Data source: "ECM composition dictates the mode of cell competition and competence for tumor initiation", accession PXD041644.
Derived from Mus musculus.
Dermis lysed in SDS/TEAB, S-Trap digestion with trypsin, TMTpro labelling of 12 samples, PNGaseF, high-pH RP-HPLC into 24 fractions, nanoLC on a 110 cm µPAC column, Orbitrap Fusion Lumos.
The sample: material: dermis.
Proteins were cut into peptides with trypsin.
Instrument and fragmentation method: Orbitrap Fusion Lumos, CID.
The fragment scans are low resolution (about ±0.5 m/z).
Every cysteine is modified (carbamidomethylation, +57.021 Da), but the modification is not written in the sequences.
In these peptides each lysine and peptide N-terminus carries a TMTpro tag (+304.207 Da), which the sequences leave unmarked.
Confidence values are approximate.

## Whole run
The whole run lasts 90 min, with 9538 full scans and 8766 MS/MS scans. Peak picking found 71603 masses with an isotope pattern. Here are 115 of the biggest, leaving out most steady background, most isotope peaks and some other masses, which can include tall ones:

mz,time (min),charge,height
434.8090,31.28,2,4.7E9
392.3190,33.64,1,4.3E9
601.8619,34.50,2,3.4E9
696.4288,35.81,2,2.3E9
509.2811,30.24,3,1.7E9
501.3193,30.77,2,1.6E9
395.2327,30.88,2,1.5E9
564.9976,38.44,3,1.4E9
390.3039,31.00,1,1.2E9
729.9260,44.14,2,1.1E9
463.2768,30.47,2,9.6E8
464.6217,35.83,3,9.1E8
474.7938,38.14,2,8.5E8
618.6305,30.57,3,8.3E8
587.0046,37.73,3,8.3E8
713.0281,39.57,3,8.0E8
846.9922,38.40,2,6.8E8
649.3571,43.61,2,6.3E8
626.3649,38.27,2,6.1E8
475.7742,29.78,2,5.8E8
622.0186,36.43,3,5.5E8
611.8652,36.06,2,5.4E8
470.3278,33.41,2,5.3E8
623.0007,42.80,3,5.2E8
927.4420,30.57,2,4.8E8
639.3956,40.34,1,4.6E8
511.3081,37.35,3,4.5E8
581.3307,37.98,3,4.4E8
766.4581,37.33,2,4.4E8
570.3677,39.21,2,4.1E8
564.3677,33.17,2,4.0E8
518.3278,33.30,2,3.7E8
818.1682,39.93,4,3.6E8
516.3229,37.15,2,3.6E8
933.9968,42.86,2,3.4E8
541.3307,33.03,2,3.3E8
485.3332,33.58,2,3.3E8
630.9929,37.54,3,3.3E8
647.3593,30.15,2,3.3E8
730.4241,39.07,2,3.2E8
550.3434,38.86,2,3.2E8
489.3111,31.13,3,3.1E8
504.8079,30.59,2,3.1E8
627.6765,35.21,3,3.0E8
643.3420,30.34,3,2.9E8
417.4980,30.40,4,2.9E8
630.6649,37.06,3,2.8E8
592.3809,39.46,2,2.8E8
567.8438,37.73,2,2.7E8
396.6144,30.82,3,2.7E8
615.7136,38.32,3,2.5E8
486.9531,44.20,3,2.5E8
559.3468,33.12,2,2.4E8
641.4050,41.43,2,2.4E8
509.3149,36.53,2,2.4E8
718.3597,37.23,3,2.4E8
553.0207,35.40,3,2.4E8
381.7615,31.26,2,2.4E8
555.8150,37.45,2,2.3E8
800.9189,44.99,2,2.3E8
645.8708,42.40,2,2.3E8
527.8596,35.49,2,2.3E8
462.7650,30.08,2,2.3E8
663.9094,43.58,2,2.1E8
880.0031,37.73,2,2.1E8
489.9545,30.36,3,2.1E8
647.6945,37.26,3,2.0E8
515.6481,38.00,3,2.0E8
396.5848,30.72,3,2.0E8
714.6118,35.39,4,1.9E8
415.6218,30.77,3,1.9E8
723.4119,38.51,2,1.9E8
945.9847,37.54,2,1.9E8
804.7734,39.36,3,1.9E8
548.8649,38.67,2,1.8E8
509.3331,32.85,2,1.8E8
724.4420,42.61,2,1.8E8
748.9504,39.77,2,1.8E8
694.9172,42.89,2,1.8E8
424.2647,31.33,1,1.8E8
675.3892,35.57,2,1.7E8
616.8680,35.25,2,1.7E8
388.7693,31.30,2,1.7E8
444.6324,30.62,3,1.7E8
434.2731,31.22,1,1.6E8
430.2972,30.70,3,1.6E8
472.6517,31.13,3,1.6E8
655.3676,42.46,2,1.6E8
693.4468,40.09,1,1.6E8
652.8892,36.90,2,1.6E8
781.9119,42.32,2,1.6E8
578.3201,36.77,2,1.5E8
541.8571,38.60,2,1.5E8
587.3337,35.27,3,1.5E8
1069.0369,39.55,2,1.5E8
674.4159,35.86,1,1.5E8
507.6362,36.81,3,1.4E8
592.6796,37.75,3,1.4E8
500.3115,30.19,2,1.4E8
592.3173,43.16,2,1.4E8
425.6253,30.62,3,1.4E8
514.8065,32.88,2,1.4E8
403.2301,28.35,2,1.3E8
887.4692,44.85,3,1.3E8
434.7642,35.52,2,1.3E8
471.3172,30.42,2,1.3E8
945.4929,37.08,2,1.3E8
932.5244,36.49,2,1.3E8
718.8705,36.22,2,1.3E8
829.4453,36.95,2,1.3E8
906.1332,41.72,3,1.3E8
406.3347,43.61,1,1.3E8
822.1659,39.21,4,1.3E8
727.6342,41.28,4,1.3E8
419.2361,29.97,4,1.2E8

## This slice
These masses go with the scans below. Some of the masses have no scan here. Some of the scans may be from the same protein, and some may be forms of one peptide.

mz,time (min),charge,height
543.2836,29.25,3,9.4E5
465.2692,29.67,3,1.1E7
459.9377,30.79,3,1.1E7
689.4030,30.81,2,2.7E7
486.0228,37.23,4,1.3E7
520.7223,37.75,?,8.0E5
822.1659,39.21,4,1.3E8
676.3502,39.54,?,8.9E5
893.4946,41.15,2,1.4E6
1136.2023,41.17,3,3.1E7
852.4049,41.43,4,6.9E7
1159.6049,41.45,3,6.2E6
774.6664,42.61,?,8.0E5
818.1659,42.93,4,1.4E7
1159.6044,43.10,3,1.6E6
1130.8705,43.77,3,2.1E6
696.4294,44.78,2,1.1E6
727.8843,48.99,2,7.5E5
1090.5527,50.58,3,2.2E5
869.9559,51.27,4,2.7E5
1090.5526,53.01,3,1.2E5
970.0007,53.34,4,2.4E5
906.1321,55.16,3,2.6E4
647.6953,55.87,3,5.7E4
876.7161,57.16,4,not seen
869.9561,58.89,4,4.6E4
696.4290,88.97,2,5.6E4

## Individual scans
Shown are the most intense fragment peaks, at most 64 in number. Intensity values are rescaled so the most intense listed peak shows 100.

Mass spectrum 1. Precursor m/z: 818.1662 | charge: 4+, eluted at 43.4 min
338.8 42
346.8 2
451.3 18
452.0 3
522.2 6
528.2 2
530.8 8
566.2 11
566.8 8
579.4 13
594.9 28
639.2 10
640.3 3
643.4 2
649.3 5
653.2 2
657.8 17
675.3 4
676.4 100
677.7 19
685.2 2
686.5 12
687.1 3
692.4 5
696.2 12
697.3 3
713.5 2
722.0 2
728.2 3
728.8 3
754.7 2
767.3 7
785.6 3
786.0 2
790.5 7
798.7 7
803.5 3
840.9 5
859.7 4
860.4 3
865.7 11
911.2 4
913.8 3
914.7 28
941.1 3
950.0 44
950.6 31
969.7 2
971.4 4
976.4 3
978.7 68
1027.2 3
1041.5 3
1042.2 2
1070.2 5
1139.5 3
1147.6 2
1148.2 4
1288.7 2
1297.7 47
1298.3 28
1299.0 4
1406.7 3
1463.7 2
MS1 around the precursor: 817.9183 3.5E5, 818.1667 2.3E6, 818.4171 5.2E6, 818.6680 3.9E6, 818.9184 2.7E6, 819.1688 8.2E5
Peak assignments:
- 451.3: y1 +K
- 522.2: y2 +A
- 579.4: y3 +G
- 676.4: y4 +P
- 338.8: y4^2
- 657.8: y11^2
- 686.5: y12^2 +G
- 722.0: y13^2 +A
- 1041.5: y20^2
- 1070.2: y21^2 +G
- 530.8: b8^2
- 566.2: b9^2 +A
- 594.9: b10^2 +G
- 643.4: b11^2 +P
- 840.9: b16^2
- 914.7: b17^2 +F
- 950.0: b18^2 +A
- 978.7: b19^2 +G
- 1027.2: b20^2 +P
- 1147.6: b23^2 +P[Oxidation]GA
- 1297.7: b26^2 +DGQ
- 528.2: b3-H2O
Rank 1: GAP[Oxidation]GDRGEAGPP[Oxidation]GPAGFAGPP[Oxidation]GADGQPGAK [more likely than not]
From: Collagen alpha-1(I) chain (Col1a1, P11087), if the peptide is right

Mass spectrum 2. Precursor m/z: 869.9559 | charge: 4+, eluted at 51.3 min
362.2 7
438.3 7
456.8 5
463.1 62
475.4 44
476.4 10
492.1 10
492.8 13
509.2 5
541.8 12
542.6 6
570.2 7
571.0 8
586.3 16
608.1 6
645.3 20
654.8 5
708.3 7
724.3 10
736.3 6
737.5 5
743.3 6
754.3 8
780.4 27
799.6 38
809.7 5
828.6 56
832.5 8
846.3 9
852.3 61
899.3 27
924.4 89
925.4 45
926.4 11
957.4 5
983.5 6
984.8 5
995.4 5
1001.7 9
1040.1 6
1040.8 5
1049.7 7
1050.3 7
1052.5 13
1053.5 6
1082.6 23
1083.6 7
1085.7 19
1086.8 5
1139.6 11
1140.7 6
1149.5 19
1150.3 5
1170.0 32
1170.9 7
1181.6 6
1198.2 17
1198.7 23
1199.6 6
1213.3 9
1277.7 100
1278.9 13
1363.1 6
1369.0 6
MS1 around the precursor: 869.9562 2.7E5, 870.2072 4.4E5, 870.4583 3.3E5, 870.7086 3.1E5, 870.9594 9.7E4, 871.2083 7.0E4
Peak assignments:
- 586.3: y6
- 754.3: y8 +PA
- 924.4: y10 +P[Oxidation]G
- 995.4: y11 +A
- 1052.5: y12 +G
- 654.8: y15^2 +GAQ
- 1085.7: y21^2
- 1170.0: y23^2 +PA
- 780.4: y23^3
- 1198.2: y24^2 +G
- 799.6: y24^3
- 1001.7: y31^3
- 362.2: b1 +G
- 475.4: b2 +L
- 645.3: b4 +P[Oxidation]G
- 983.5: b8
- 1082.6: b9 +V
- 541.8: b9^2
- 1139.6: b10 +G
- 899.3: b14^2
- 1049.7: b17^2 +DGE
- 1149.5: b20^2 +AGA
- 1213.3: b21^2 +Q
- 736.3: y8-H2O
- 724.3: y21^3 or b5-H2O
- 476.4: b2 13C
- 925.4: y10 13C
- 1053.5: y12 13C
- 1083.6: b9 13C
- 1140.7: b10 13C
Rank 1: GLP[Oxidation]GPP[Oxidation]GAVGPAGKDGEAGAQGAP[Oxidation]GPAGPAGER [more likely than not]
From: Collagen alpha-1(I) chain (Col1a1, P11087), if the peptide is right

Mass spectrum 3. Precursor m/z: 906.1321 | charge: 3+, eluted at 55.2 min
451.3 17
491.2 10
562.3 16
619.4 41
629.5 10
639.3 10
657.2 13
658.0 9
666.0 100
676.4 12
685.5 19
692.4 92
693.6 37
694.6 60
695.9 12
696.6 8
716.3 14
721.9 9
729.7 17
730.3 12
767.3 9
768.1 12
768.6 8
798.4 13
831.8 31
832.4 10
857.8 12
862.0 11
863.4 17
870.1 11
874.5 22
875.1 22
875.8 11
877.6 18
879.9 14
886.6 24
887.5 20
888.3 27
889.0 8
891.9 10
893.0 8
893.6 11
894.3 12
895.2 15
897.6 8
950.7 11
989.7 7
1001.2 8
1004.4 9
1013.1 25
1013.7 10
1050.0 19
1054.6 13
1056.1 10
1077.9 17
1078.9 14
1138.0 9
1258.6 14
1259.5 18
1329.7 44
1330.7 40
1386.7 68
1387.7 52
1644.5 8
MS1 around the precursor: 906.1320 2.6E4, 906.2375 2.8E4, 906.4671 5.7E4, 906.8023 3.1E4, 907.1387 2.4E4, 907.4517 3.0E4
Peak assignments:
- 451.3: y1 +K
- 692.4: y4 +P[Oxidation]GA
- 877.6: y6 +GQ
- 1330.7: y11
- 694.6: y12^2 +G
- 730.3: y13^2 +A
- 831.8: y15^2 +GF
- 1001.2: y19^2
- 1050.0: y20^2 +P
- 491.2: b2 +GE
- 562.3: b3 +A
- 619.4: b4 +G
- 716.3: b5 +P
- 886.6: b7 +P[Oxidation]G
- 1054.6: b9 +PA
- 1258.6: b11 +GF
- 1329.7: b12 +A
- 1386.7: b13 +G
- 1013.1: b20^2
Rank 1: GEAGPP[Oxidation]GPAGFAGPP[Oxidation]GADGQP[Oxidation]GAK [more likely than not]
From: Collagen alpha-1(I) chain (Col1a1, P11087), if the peptide is right

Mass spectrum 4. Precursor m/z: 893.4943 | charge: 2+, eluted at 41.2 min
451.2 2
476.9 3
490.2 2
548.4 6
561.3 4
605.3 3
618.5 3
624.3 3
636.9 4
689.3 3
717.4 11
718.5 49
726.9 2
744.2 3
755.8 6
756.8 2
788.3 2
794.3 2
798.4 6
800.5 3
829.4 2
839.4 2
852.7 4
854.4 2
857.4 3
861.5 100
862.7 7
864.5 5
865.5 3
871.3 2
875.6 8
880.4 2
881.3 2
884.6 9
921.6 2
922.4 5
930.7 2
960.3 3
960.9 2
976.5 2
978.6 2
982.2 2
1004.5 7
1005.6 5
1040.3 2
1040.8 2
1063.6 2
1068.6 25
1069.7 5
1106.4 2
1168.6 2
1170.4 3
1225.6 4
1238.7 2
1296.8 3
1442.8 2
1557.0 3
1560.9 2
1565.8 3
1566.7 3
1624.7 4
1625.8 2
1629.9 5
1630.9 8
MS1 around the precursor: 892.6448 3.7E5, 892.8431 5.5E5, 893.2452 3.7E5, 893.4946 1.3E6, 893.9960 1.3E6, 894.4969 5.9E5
Peak assignments:
- 548.4: y2 +PK
- 605.3: y3 +G
- 718.5: y4 +P[Oxidation]
- 865.5: y5 +F
- 1296.8: y10
- 490.2: b2 +GQ
- 561.3: b3 +A
- 618.5: b4 +G
- 717.4: b5 +V
- 864.5: b6 +M[Oxidation]
- 921.6: b7 +G
- 1068.6: b8 +F
- 1238.7: b10 +P[Oxidation]G
- 689.3: a5
- 884.6: precursor-H2O^2
Rank 1: GQAGVM[Oxidation]GFP[Oxidation]GPK [more likely than not]
From: Collagen alpha-1(I) chain (Col1a1, P11087), if the peptide is right

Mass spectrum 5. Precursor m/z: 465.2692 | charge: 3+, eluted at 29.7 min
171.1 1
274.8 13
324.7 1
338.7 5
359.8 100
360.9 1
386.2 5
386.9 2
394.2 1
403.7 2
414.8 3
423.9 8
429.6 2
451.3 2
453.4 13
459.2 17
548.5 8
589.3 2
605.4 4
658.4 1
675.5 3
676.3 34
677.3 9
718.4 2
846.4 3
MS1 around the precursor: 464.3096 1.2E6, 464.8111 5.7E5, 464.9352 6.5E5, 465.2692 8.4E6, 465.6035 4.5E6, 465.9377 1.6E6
Peak assignments:
- 676.3: y4
- 338.7: y4^2
- 718.4: b5
- 359.8: b5^2
- 274.8: y2^2 or b3^2
- 459.2: y7^2 or b2-H2O
- 677.3: y4 13C
Rank 1: GDAGP[Oxidation]AGPK [more likely than not]
From: Collagen alpha-1(I) chain (Col1a1, P11087), if the peptide is right

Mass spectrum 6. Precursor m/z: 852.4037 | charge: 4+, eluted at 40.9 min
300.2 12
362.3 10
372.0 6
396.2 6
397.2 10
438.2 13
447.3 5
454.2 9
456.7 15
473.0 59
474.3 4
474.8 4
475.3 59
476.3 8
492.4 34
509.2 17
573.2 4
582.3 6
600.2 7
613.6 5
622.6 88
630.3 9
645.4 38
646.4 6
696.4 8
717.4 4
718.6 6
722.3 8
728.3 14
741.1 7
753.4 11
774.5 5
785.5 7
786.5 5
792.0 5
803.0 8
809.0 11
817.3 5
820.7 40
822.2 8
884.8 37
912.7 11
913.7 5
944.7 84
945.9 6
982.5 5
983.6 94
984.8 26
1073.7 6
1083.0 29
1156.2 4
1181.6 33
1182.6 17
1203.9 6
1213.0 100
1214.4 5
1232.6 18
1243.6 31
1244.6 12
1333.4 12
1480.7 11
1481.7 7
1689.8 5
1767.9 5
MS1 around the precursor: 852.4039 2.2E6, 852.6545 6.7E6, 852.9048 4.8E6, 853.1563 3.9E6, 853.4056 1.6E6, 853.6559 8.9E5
Peak assignments:
- 573.2: y5
- 630.3: y6 +G
- 717.4: y7 +S
- 774.5: y8 +G
- 944.7: y10 +P[Oxidation]G
- 473.0: y10^2
- 1243.6: y13 +P[Oxidation]GE
- 622.6: y13^2
- 820.7: y17^2
- 1156.2: y24^2
- 1333.4: y28^2
- 362.3: b1 +G
- 475.3: b2 +L
- 645.4: b4 +P[Oxidation]G
- 456.7: b7^2 +PP[Oxidation]G
- 983.6: b8 +A
- 492.4: b8^2
- 1767.9: b16
- 884.8: b16^2
- 1083.0: b20^2
- 447.3: a2
- 912.7: b7 or y19^2
- 646.4: b4 13C
- 1244.6: y13 13C
Rank 1: GLP[Oxidation]GPP[Oxidation]GAP[Oxidation]GPQGFQGPP[Oxidation]GEP[Oxidation]GEP[Oxidation]GGSGPM[Oxidation]GPR [less likely] / GLP[Oxidation]GPP[Oxidation]GAP[Oxidation]GPQGFQGPP[Oxidation]GEP[Oxidation]GEP[Oxidation]GGSGPMGP[Oxidation]R [less likely] / GLP[Oxidation]GPP[Oxidation]GAP[Oxidation]GPQGFQGPP[Oxidation]GEP[Oxidation]GEP[Oxidation]GGSGP[Oxidation]MGPR [less likely]
The peaks do not settle the modification site.
From: Collagen alpha-1(I) chain (Col1a1, P11087), if the peptide is right

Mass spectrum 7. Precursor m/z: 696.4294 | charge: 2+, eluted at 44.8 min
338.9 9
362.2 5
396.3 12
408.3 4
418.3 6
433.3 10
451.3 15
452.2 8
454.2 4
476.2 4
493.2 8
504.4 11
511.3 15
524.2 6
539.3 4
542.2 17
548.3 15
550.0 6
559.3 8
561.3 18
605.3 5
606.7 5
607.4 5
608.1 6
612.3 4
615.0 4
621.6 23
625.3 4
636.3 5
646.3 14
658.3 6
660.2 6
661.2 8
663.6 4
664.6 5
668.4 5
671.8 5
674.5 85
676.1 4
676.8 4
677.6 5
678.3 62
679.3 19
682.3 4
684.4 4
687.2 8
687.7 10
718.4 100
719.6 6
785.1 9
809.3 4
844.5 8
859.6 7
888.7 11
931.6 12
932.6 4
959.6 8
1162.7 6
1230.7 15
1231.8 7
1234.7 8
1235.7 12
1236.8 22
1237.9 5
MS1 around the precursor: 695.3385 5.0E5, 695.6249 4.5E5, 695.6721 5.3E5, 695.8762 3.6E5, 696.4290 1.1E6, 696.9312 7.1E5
Peak assignments: no assignments
Rank 1: not identified

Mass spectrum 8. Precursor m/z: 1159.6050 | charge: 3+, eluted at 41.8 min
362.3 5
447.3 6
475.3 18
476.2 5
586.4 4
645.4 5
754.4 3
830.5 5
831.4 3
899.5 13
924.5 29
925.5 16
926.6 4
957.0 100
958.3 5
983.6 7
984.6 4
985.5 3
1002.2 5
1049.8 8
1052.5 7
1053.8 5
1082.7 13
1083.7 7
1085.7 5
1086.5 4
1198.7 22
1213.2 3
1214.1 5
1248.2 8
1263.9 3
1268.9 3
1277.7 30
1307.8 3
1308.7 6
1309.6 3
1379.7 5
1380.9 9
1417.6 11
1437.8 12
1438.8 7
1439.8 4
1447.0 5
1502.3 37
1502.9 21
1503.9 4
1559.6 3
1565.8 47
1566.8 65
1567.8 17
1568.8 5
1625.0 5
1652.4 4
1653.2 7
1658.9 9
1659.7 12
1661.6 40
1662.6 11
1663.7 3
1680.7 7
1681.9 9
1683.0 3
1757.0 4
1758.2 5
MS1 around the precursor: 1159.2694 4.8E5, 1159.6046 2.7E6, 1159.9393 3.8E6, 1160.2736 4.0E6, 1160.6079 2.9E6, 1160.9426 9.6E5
Peak assignments:
- 586.4: y6
- 754.4: y8 +PA
- 924.5: y10 +P[Oxidation]G
- 1052.5: y12 +GA
- 1308.7: y15 +GAQ
- 1379.7: y16 +A
- 1565.8: y18 +GE
- 1680.7: y19 +D
- 362.3: b1 +G
- 475.3: b2 +L
- 645.4: b4 +P[Oxidation]G
- 983.6: b8
- 1082.7: b9 +V
- 1307.8: b12 +GPA
- 899.5: b14^2 +GK
- 957.0: b15^2 +D
- 1049.8: b17^2 +GE
- 1213.2: b21^2
- 447.3: a2
- 476.2: b2 13C
- 925.5: y10 13C
- 984.6: b8 13C
- 1083.7: b9 13C
- 1309.6: y15 13C
- 1681.9: y19 13C
Rank 1: GLP[Oxidation]GPP[Oxidation]GAVGPAGKDGEAGAQGAP[Oxidation]GPAGPAGER [less likely]
From: Collagen alpha-1(I) chain (Col1a1, P11087), if the peptide is right

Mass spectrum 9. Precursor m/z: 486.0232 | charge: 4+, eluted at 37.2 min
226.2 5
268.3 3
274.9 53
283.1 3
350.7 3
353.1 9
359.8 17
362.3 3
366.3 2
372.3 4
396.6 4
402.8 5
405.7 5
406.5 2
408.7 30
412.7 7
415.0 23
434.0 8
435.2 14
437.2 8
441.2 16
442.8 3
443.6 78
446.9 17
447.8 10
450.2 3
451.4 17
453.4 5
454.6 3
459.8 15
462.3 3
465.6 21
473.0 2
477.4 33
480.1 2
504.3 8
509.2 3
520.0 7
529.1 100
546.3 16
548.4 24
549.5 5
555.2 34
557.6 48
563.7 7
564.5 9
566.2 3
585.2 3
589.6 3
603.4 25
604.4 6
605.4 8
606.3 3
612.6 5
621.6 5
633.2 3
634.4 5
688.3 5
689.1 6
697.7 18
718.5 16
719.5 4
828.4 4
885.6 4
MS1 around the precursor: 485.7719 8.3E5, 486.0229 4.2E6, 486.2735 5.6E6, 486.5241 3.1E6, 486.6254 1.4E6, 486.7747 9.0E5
Peak assignments:
- 451.4: y1 +K
- 548.4: y2 +P
- 274.9: y2^2
- 605.4: y3 +G
- 718.5: y4 +P[Oxidation]
- 359.8: y4^2
- 529.1: y8^2
- 557.6: y9^2 +G
- 362.3: b1 +G
- 546.3: b3 +PS
- 603.4: b4 +G
- 828.4: b6 +PQ
- 415.0: b6^2
- 885.6: b7 +G
- 443.6: b7^2
- 697.7: b13^2
- 441.2: b2-H2O
- 555.2: b10-H2O^2
- 549.5: y2 13C
- 604.4: b4 13C
- 606.3: y3 13C
- 719.5: y4 13C
Rank 1: GPSGPQGPSGPP[Oxidation]GPK [more likely than not]
From: Collagen alpha-1(I) chain (Col1a1, P11087), if the peptide is right

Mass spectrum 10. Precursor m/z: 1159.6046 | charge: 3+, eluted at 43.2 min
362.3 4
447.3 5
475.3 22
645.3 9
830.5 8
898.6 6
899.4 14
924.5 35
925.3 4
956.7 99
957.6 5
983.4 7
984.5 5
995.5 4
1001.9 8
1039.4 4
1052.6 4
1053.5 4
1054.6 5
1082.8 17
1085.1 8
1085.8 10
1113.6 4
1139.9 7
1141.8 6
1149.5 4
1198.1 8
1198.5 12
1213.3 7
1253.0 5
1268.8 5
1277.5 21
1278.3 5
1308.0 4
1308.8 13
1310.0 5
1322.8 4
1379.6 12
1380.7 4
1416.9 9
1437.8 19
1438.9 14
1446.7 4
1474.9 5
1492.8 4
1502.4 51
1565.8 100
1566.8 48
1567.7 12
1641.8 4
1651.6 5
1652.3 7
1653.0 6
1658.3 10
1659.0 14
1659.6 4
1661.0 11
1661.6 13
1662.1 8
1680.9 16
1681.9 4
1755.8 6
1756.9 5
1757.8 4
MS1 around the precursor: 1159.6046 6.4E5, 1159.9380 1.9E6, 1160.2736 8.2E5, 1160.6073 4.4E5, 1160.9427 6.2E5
Peak assignments:
- 924.5: y10
- 995.5: y11 +A
- 1052.6: y12 +G
- 1308.8: y15 +GAQ
- 1379.6: y16 +A
- 1565.8: y18 +GE
- 1680.9: y19 +D
- 1085.8: y21^2 +GK
- 1198.5: y24^2 +GPA
- 1416.9: y29^2
- 1039.4: y32^3 +LP[Oxidation]G
- 362.3: b1 +G
- 475.3: b2 +L
- 645.3: b4 +P[Oxidation]G
- 983.4: b8
- 1082.8: b9 +V
- 1139.9: b10 +G
- 899.4: b14^2
- 956.7: b15^2 +D
- 1085.1: b18^2 +GEA
- 1113.6: b19^2 +G
- 1149.5: b20^2 +A
- 1213.3: b21^2 +Q
- 1277.5: b23^2 +GA
- 1474.9: b28^2
- 1652.3: b32^2
- 1492.8: y31-H2O^2
- 447.3: a2
- 925.3: y10 13C
- 1380.7: y16 13C
- 1566.8: y18 13C
- 1681.9: y19 13C
Rank 1: GLP[Oxidation]GPP[Oxidation]GAVGPAGKDGEAGAQGAP[Oxidation]GPAGPAGER [about even]
From: Collagen alpha-1(I) chain (Col1a1, P11087), if the peptide is right

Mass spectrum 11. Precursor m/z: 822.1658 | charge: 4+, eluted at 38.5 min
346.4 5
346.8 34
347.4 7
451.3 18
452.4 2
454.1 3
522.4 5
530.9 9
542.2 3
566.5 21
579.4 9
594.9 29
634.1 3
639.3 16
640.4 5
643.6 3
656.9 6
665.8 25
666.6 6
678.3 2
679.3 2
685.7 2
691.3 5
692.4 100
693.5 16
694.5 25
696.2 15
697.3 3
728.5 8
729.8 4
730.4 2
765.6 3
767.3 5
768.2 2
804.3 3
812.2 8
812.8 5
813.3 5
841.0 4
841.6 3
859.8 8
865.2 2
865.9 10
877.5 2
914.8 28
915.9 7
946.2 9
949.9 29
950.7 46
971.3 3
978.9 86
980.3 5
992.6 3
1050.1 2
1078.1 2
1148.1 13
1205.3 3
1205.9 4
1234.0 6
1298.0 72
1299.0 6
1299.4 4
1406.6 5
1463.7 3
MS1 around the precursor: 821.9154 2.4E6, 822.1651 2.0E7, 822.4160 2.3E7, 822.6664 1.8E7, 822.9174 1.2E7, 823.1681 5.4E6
Peak assignments:
- 451.3: y1 +K
- 522.4: y2 +A
- 579.4: y3 +G
- 692.4: y4 +P[Oxidation]
- 346.8: y4^2
- 877.5: y6 +GQ
- 992.6: y7 +D
- 665.8: y11^2
- 694.5: y12^2 +G
- 1078.1: y21^2
- 530.9: b8^2
- 566.5: b9^2 +A
- 594.9: b10^2 +G
- 728.5: b13^2 +PP[Oxidation]G
- 841.0: b16^2 +PAG
- 914.8: b17^2 +F
- 949.9: b18^2 +A
- 978.9: b19^2 +G
- 1205.3: b24^2
- 1298.0: b26^2 +GQ
- 452.4: y1 13C
- 693.5: y4 13C
Rank 1: GAP[Oxidation]GDRGEAGPP[Oxidation]GPAGFAGPP[Oxidation]GADGQP[Oxidation]GAK [more likely than not]
From: Collagen alpha-1(I) chain (Col1a1, P11087), if the peptide is right

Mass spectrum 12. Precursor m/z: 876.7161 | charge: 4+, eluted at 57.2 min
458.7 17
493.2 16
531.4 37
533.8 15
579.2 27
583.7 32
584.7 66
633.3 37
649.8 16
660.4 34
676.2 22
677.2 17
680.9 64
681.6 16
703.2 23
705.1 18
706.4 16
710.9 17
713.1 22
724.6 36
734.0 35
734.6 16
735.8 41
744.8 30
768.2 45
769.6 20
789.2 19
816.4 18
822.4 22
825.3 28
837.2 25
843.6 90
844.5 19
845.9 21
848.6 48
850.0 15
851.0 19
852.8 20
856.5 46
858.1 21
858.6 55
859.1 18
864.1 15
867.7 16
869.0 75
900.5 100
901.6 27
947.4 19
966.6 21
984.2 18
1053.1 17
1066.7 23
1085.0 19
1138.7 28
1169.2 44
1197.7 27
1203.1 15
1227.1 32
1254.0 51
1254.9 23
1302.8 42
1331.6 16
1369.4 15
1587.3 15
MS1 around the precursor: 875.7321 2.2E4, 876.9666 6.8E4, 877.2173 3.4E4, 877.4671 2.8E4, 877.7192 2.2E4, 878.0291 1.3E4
Peak assignments:
- 768.2: y8
- 825.3: y9 +G
- 533.8: y12^2 +GPS
- 680.9: y19^3
- 1085.0: y21^2 +GA
- 1169.2: y23^2 +PA
- 1197.7: y24^2 +G
- 1254.0: y25^2 +P[Oxidation]
- 1302.8: y26^2 +P
- 869.0: y26^3
- 633.3: b4
- 843.6: b6 +PI
- 900.5: b7 +G
- 844.5: b6 13C
- 901.6: b7 13C
Rank 1: GLTGPIGPP[Oxidation]GPAGAP[Oxidation]GDKGEAGPSGPP[Oxidation]GPTGAR [less likely]
From: Collagen alpha-1(I) chain (Col1a1, P11087), if the peptide is right

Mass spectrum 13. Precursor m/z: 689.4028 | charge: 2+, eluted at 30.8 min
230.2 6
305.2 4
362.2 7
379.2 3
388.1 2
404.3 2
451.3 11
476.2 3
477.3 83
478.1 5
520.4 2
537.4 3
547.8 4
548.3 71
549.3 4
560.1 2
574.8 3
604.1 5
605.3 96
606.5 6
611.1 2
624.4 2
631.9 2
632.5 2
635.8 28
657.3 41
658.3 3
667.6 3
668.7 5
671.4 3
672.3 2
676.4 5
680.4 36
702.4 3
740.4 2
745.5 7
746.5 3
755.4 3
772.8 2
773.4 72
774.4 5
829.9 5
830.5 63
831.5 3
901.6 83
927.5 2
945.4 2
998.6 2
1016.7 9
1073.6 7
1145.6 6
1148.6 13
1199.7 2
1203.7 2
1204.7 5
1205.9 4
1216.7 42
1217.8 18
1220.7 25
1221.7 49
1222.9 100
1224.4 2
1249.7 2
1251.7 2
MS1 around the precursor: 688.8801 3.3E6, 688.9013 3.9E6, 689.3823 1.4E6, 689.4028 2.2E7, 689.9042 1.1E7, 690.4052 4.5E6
Peak assignments:
- 451.3: y1 +K
- 676.4: y4 +AGP
- 830.5: y6 +GP
- 901.6: y7 +A
- 1016.7: y8 +D
- 362.2: b1 +G
- 477.3: b2 +D
- 702.4: b5 +AGP
- 927.5: b8 +AGP
- 998.6: y8-H2O
- 755.4: b6-H2O
- 520.4: a3
- 745.5: a6
- 548.3: y2 or b3
- 605.3: b4 or y3
- 773.4: y5 or b6
- 680.4: precursor-H2O^2
- 478.1: b2 13C
- 831.5: y6 13C
Rank 1: GDAGPAGPK [almost certain]
From: Collagen alpha-1(I) chain (Col1a1, P11087)

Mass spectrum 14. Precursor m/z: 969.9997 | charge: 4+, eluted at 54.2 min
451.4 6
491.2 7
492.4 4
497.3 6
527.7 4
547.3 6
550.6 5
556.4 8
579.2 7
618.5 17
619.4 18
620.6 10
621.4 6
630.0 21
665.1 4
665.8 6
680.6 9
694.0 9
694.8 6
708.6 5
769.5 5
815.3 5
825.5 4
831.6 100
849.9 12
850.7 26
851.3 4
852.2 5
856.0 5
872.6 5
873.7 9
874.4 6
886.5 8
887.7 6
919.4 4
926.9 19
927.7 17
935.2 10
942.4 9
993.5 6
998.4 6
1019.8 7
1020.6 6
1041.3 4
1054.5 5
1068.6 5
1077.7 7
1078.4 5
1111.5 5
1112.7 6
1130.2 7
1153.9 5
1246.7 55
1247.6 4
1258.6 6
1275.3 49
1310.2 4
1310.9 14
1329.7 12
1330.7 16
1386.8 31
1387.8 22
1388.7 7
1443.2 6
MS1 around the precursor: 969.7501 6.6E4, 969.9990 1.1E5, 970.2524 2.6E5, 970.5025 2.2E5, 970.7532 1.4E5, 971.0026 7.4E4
Peak assignments:
- 451.4: y1 +K
- 708.6: y4 +TGV
- 497.3: y7^2 +P[Oxidation]GD
- 926.9: y13^2
- 1112.7: y17^2
- 831.6: y20^3 +PP[Oxidation]G
- 1310.2: y22^2 +AG
- 491.2: b2 +GE
- 619.4: b4 +AG
- 886.5: b7 +PP[Oxidation]G
- 1258.6: b11
- 630.0: b11^2
- 1329.7: b12 +A
- 1386.8: b13 +G
- 694.0: b13^2
- 1387.8: b13 13C
Rank 1: GEAGPP[Oxidation]GPAGFAGPP[Oxidation]GADGQP[Oxidation]GAKGEP[Oxidation]GDTGVK [less likely]
From: Collagen alpha-1(I) chain (Col1a1, P11087), if the peptide is right

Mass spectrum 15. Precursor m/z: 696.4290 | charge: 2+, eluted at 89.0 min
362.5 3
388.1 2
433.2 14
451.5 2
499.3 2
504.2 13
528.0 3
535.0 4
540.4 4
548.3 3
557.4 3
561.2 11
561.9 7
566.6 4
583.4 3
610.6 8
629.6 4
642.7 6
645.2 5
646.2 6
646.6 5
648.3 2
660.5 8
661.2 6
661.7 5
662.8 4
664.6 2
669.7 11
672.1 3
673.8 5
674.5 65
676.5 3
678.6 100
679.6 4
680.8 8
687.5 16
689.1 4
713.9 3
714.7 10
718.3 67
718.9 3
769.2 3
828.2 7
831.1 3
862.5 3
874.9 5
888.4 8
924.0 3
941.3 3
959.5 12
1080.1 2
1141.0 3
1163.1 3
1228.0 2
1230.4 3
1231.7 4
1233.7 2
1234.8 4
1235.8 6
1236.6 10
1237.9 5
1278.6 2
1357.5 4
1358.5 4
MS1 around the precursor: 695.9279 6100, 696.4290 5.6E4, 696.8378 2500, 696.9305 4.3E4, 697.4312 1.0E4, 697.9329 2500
Peak assignments:
- 548.3: y2 +PK
- 718.3: y4 +P[Oxidation]G
- 888.4: y6 +GL
- 959.5: y7 +A
- 433.2: b2 +GA
- 504.2: b3 +A
- 561.2: b4 +G
- 674.5: b5 +L
- 687.5: precursor-H2O^2
Rank 1: GAAGLP[Oxidation]GPK [more likely than not]
From: Collagen alpha-1(I) chain (Col1a1, P11087), if the peptide is right

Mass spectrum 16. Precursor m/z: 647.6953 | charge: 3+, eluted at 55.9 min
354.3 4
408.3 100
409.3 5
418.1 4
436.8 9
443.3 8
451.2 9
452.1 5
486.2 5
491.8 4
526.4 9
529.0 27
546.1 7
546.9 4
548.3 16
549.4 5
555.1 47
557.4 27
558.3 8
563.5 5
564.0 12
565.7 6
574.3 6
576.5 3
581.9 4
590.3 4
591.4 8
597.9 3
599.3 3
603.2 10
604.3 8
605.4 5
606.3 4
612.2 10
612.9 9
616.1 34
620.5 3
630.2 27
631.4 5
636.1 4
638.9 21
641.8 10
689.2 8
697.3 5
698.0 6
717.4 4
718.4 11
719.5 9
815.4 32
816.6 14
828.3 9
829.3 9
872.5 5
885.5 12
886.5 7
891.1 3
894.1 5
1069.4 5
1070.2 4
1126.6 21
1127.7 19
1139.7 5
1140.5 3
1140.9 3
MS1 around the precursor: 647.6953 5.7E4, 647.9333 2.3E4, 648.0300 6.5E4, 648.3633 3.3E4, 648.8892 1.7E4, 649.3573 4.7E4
Peak assignments:
- 451.2: y1 +K
- 548.3: y2 +P
- 718.4: y4 +P[Oxidation]G
- 815.4: y5 +P
- 408.3: y5^2
- 872.5: y6 +G
- 436.8: y6^2
- 529.0: y8^2 +PS
- 557.4: y9^2 +G
- 603.2: b4
- 828.3: b6 +PQ
- 885.5: b7 +G
- 443.3: b7^2
- 491.8: b8^2 +P
- 1069.4: b9 +S
- 1126.6: b10 +G
- 564.0: b10^2
- 697.3: b13^2 +PP[Oxidation]G
- 526.4: b9-H2O^2
- 612.2: b11^2 or y10-H2O^2
- 641.8: precursor-H2O^3
- 549.4: y2 13C
- 816.6: y5 13C
- 886.5: b7 13C
- 1070.2: b9 13C
Rank 1: GPSGPQGPSGPP[Oxidation]GPK [more likely than not]
From: Collagen alpha-1(I) chain (Col1a1, P11087), if the peptide is right

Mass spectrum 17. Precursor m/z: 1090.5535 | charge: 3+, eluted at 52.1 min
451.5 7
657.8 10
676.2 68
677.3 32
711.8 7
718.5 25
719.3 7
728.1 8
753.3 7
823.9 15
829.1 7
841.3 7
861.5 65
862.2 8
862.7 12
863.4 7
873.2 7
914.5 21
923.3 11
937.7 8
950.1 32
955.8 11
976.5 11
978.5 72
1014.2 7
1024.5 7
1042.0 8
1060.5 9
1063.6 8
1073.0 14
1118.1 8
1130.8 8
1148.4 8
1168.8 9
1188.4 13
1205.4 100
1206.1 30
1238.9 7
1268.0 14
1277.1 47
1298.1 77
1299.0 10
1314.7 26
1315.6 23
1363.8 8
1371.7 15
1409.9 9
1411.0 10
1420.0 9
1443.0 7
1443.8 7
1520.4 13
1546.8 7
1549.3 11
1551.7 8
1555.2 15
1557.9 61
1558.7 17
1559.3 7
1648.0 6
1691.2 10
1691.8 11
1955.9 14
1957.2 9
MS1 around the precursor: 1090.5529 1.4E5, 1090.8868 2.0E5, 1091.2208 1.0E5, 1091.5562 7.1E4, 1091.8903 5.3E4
Peak assignments:
- 451.5: y1 +K
- 676.2: y4 +PGA
- 861.5: y6 +GQ
- 976.5: y7 +D
- 1314.7: y11
- 657.8: y11^2
- 1371.7: y12 +G
- 823.9: y15^2 +GFA
- 1042.0: y20^2
- 1277.1: y25^2
- 718.5: b5
- 1060.5: b8 +RGE
- 1188.4: b10 +AG
- 841.3: b16^2
- 950.1: b18^2 +FA
- 1955.9: b19 +G
- 978.5: b19^2
- 1205.4: b24^2
- 1298.1: b26^2 +GQ
- 914.5: b17^2 or b7-NH3
- 677.3: y4 13C
- 719.3: b5 13C
- 1315.6: y11 13C
Rank 1: GAP[Oxidation]GDRGEAGPP[Oxidation]GPAGFAGPP[Oxidation]GADGQPGAK [less likely]
From: Collagen alpha-1(I) chain (Col1a1, P11087), if the peptide is right

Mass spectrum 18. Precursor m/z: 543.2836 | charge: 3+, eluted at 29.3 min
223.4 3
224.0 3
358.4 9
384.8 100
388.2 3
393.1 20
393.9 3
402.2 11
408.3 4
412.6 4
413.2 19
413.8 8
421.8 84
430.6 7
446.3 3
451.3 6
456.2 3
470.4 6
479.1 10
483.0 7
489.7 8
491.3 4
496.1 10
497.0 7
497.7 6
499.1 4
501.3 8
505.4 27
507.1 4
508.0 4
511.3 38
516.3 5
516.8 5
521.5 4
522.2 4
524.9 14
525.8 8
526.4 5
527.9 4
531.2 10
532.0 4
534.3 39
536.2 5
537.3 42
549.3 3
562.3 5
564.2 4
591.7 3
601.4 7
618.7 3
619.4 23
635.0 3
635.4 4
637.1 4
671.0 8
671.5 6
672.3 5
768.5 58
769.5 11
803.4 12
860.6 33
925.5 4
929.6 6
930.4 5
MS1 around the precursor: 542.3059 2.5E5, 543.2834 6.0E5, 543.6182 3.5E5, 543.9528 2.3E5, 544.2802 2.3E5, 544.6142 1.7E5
Peak assignments:
- 501.3: y5
- 671.5: y7 +P[Oxidation]G
- 768.5: y8 +P
- 384.8: y8^2
- 413.2: y9^2 +G
- 505.4: y11^2 +PS
- 491.3: b2 +GE
- 562.3: b3 +A
- 619.4: b4 +G
- 803.4: b6 +PS
- 402.2: b6^2
- 860.6: b7 +G
- 479.1: b8^2 +P
- 524.9: y12-H2O^2
- 601.4: b4-H2O
- 421.8: b7-H2O^2
- 537.3: precursor-H2O^3
- 769.5: y8 13C
Rank 1: GEAGPSGPP[Oxidation]GPTGAR [more likely than not]
From: Collagen alpha-1(I) chain (Col1a1, P11087), if the peptide is right

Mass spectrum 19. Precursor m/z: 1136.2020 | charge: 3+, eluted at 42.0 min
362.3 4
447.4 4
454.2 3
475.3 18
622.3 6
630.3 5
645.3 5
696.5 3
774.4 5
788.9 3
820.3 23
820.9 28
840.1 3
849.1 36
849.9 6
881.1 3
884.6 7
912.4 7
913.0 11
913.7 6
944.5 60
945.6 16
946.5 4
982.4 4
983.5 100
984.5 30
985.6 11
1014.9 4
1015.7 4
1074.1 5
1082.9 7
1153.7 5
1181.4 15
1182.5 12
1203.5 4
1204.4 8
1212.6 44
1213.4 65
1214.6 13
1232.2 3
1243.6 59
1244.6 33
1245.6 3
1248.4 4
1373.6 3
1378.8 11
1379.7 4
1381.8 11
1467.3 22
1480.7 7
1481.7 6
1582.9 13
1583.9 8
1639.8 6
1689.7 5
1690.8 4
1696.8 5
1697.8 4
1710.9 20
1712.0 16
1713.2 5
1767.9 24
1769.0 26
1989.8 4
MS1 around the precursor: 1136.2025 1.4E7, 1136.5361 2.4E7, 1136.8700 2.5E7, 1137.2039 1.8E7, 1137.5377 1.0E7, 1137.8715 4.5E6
Peak assignments:
- 630.3: y6
- 774.4: y8 +GS
- 944.5: y10 +P[Oxidation]G
- 1243.6: y13 +P[Oxidation]GE
- 622.3: y13^2
- 1639.8: y17
- 820.3: y17^2
- 1696.8: y18 +G
- 849.1: y18^2
- 913.0: y19^2 +Q
- 1014.9: y21^2 +GF
- 1212.6: y25^2
- 1248.4: y26^2 +A
- 1381.8: y29^2 +PP[Oxidation]G
- 362.3: b1 +G
- 475.3: b2 +L
- 645.3: b4 +P[Oxidation]G
- 983.5: b8
- 1153.7: b10 +P[Oxidation]G
- 1378.8: b12 +PQ
- 1582.9: b14 +GF
- 1710.9: b15 +Q
- 1767.9: b16 +G
- 1232.2: b23^2
- 840.1: y18-H2O^2
- 1203.5: y25-H2O^2
- 447.4: a2
- 945.6: y10 13C
- 984.5: b8 13C
- 1244.6: y13 13C
- 1379.7: b12 13C
- 1583.9: b14 13C
- 1697.8: y18 13C
- 1712.0: b15 13C
- 1769.0: b16 13C
Rank 1: GLP[Oxidation]GPP[Oxidation]GAP[Oxidation]GPQGFQGPP[Oxidation]GEP[Oxidation]GEP[Oxidation]GGSGPM[Oxidation]GPR [about even]
From: Collagen alpha-1(I) chain (Col1a1, P11087), if the peptide is right

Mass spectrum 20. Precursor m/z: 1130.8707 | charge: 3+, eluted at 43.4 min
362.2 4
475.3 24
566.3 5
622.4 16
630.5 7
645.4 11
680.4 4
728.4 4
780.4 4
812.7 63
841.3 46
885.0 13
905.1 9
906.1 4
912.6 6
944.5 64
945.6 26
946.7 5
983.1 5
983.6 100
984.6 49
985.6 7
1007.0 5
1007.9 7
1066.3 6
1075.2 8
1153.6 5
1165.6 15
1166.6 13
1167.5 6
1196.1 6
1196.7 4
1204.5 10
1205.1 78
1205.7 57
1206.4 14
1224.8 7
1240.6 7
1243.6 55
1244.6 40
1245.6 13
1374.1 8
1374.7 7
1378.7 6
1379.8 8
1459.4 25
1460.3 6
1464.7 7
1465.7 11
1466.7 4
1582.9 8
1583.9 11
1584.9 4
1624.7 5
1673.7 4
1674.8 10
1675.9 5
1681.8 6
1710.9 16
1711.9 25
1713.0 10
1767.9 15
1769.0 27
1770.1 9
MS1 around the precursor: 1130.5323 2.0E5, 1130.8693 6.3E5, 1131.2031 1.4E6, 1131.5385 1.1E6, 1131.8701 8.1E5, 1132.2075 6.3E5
Peak assignments:
- 944.5: y10
- 1243.6: y13 +P[Oxidation]GE
- 622.4: y13^2
- 812.7: y17^2
- 841.3: y18^2 +G
- 905.1: y19^2 +Q
- 1007.0: y21^2 +GF
- 1204.5: y25^2
- 1374.1: y29^2
- 362.2: b1 +G
- 475.3: b2 +L
- 645.4: b4 +P[Oxidation]G
- 912.6: b7 +PP[Oxidation]G
- 983.6: b8 +A
- 1153.6: b10 +P[Oxidation]G
- 1378.7: b12 +PQ
- 1582.9: b14 +GF
- 1710.9: b15 +Q
- 1767.9: b16 +G
- 945.6: y10 13C
- 984.6: b8 13C
- 1244.6: y13 13C
Rank 1: GLP[Oxidation]GPP[Oxidation]GAP[Oxidation]GPQGFQGPPGEP[Oxidation]GEP[Oxidation]GGSGPM[Oxidation]GPR [less likely] / GLP[Oxidation]GPP[Oxidation]GAP[Oxidation]GPQGFQGPPGEP[Oxidation]GEP[Oxidation]GGSGP[Oxidation]MGPR [less likely] / GLP[Oxidation]GPP[Oxidation]GAP[Oxidation]GPQGFQGPPGEP[Oxidation]GEP[Oxidation]GGSGPMGP[Oxidation]R [less likely]
The peaks do not settle the modification site.
From: Collagen alpha-1(I) chain (Col1a1, P11087), if the peptide is right

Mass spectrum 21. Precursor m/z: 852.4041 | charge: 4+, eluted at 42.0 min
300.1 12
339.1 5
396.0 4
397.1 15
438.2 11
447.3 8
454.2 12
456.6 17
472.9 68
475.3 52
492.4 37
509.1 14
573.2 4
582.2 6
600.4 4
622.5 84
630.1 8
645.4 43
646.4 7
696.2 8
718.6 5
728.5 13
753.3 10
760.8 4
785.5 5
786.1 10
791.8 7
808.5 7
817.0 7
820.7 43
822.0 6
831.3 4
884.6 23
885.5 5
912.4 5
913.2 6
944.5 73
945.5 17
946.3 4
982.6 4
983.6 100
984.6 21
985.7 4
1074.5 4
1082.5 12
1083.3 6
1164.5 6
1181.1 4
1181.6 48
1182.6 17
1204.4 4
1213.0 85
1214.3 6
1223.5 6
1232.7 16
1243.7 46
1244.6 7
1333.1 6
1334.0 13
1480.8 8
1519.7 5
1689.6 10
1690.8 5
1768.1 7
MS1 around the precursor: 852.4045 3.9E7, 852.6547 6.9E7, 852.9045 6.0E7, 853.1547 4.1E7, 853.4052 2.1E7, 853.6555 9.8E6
Peak assignments:
- 831.3: y9
- 944.5: y10 +P[Oxidation]
- 472.9: y10^2
- 1243.7: y13 +P[Oxidation]GE
- 622.5: y13^2
- 820.7: y17^2
- 913.2: y19^2 +QG
- 1333.1: y28^2
- 475.3: b2 +GL
- 645.4: b4 +P[Oxidation]G
- 912.4: b7 +PP[Oxidation]G
- 983.6: b8 +A
- 492.4: b8^2
- 1768.1: b16
- 1082.5: b20^2
- 447.3: a2
- 884.6: b16^2 or a7
- 646.4: b4 13C
- 945.5: y10 13C
- 984.6: b8 13C
- 1244.6: y13 13C
Rank 1: GLP[Oxidation]GPP[Oxidation]GAP[Oxidation]GPQGFQGPP[Oxidation]GEP[Oxidation]GEP[Oxidation]GGSGPM[Oxidation]GPR [less likely]
From: Collagen alpha-1(I) chain (Col1a1, P11087), if the peptide is right

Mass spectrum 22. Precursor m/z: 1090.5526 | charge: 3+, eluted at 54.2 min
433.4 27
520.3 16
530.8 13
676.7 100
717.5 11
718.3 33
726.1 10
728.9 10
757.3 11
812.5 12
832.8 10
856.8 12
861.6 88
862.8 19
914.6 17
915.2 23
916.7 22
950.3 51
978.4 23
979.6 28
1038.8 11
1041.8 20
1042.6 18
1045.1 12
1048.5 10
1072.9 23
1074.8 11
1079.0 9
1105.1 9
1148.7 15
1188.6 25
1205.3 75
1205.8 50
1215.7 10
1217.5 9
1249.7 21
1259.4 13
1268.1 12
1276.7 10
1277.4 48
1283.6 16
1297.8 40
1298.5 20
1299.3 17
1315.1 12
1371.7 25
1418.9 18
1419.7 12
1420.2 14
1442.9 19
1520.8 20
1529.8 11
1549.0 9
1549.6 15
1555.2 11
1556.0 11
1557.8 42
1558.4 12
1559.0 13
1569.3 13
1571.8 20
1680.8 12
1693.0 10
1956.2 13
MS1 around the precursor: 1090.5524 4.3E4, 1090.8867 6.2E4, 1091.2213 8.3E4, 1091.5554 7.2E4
Peak assignments:
- 676.7: y4
- 861.6: y6 +GQ
- 1371.7: y12
- 1442.9: y13 +A
- 1041.8: y20^2
- 1276.7: y25^2
- 433.4: b2 +GA
- 718.3: b5 +P[Oxidation]GD
- 530.8: b8^2 +RGE
- 1188.6: b10 +AG
- 812.5: b15^2
- 1680.8: b16 +G
- 950.3: b18^2 +FA
- 1956.2: b19 +G
- 978.4: b19^2
- 1205.3: b24^2
- 1297.8: b26^2 +GQ
- 1571.8: y14-H2O
- 1074.8: b21-H2O^2
- 914.6: b17^2 or b7-NH3
- 862.8: y6 13C
Rank 1: GAP[Oxidation]GDRGEAGPP[Oxidation]GPAGFAGPP[Oxidation]GADGQPGAK [less likely]
From: Collagen alpha-1(I) chain (Col1a1, P11087), if the peptide is right

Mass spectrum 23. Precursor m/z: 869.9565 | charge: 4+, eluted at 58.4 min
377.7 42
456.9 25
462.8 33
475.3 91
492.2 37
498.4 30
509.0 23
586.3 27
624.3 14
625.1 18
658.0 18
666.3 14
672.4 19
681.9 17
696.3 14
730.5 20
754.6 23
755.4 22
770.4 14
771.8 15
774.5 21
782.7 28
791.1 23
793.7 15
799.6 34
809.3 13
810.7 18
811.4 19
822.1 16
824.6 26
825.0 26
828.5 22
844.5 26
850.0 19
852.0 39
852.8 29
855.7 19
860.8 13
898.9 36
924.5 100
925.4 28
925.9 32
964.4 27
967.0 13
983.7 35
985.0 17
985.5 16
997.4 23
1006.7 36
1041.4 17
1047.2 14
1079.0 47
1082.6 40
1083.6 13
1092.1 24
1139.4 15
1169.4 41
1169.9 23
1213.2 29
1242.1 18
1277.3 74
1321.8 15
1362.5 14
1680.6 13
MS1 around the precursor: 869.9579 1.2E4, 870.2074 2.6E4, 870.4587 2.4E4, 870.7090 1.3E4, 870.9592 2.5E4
Peak assignments:
- 586.3: y6
- 377.7: y8^2 +PA
- 811.4: y9 +G
- 924.5: y10 +P[Oxidation]
- 462.8: y10^2
- 498.4: y11^2 +A
- 1169.4: y23^2
- 475.3: b2 +GL
- 1082.6: b9
- 898.9: b14^2
- 985.0: b16^2 +DG
- 1213.2: b21^2
- 1242.1: b22^2 +G
- 1277.3: b23^2 +A
- 1362.5: b25^2 +P[Oxidation]G
- 925.4: y10 13C
- 1083.6: b9 13C
Rank 1: GLP[Oxidation]GPP[Oxidation]GAVGPAGKDGEAGAQGAP[Oxidation]GPAGPAGER [less likely]
From: Collagen alpha-1(I) chain (Col1a1, P11087), if the peptide is right

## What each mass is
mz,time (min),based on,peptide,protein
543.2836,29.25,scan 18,GEAGPSGPP[Oxidation]GPTGAR (uncertain),"Col1a1, if the peptide is right"
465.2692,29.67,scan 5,GDAGP[Oxidation]AGPK (uncertain),"Col1a1, if the peptide is right"
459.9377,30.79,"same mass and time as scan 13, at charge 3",GDAGPAGPK,Col1a1
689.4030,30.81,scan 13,GDAGPAGPK,Col1a1
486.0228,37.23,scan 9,GPSGPQGPSGPP[Oxidation]GPK (uncertain),"Col1a1, if the peptide is right"
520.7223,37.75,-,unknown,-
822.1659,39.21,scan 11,GAP[Oxidation]GDRGEAGPP[Oxidation]GPAGFAGPP[Oxidation]GADGQP[Oxidation]GAK (uncertain),"Col1a1, if the peptide is right"
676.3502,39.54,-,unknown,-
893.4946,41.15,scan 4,GQAGVM[Oxidation]GFP[Oxidation]GPK (uncertain),"Col1a1, if the peptide is right"
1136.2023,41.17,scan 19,GLP[Oxidation]GPP[Oxidation]GAP[Oxidation]GPQGFQGPP[Oxidation]GEP[Oxidation]GEP[Oxidation]GGSGPM[Oxidation]GPR (only a guess),"Col1a1, if the peptide is right"
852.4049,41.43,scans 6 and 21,GLP[Oxidation]GPP[Oxidation]GAP[Oxidation]GPQGFQGPP[Oxidation]GEP[Oxidation]GEP[Oxidation]GGSGPM[Oxidation]GPR (only a guess),"Col1a1, if the peptide is right"
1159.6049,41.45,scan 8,GLP[Oxidation]GPP[Oxidation]GAVGPAGKDGEAGAQGAP[Oxidation]GPAGPAGER (only a guess),"Col1a1, if the peptide is right"
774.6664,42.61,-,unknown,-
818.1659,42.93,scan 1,GAP[Oxidation]GDRGEAGPP[Oxidation]GPAGFAGPP[Oxidation]GADGQPGAK (uncertain),"Col1a1, if the peptide is right"
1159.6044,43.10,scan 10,GLP[Oxidation]GPP[Oxidation]GAVGPAGKDGEAGAQGAP[Oxidation]GPAGPAGER (uncertain),"Col1a1, if the peptide is right"
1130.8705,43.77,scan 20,GLP[Oxidation]GPP[Oxidation]GAP[Oxidation]GPQGFQGPPGEP[Oxidation]GEP[Oxidation]GGSGPM[Oxidation]GPR (only a guess),"Col1a1, if the peptide is right"
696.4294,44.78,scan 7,unknown,-
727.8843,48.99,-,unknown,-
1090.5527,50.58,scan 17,GAP[Oxidation]GDRGEAGPP[Oxidation]GPAGFAGPP[Oxidation]GADGQPGAK (only a guess),"Col1a1, if the peptide is right"
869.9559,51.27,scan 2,GLP[Oxidation]GPP[Oxidation]GAVGPAGKDGEAGAQGAP[Oxidation]GPAGPAGER (uncertain),"Col1a1, if the peptide is right"
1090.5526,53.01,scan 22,GAP[Oxidation]GDRGEAGPP[Oxidation]GPAGFAGPP[Oxidation]GADGQPGAK (only a guess),"Col1a1, if the peptide is right"
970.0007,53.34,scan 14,GEAGPP[Oxidation]GPAGFAGPP[Oxidation]GADGQP[Oxidation]GAKGEP[Oxidation]GDTGVK (only a guess),"Col1a1, if the peptide is right"
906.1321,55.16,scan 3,GEAGPP[Oxidation]GPAGFAGPP[Oxidation]GADGQP[Oxidation]GAK (uncertain),"Col1a1, if the peptide is right"
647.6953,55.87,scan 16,GPSGPQGPSGPP[Oxidation]GPK (uncertain),"Col1a1, if the peptide is right"
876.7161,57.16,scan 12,GLTGPIGPP[Oxidation]GPAGAP[Oxidation]GDKGEAGPSGPP[Oxidation]GPTGAR (only a guess),"Col1a1, if the peptide is right"
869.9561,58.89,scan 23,GLP[Oxidation]GPP[Oxidation]GAVGPAGKDGEAGAQGAP[Oxidation]GPAGPAGER (only a guess),"Col1a1, if the peptide is right"
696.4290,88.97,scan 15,GAAGLP[Oxidation]GPK (uncertain),"Col1a1, if the peptide is right"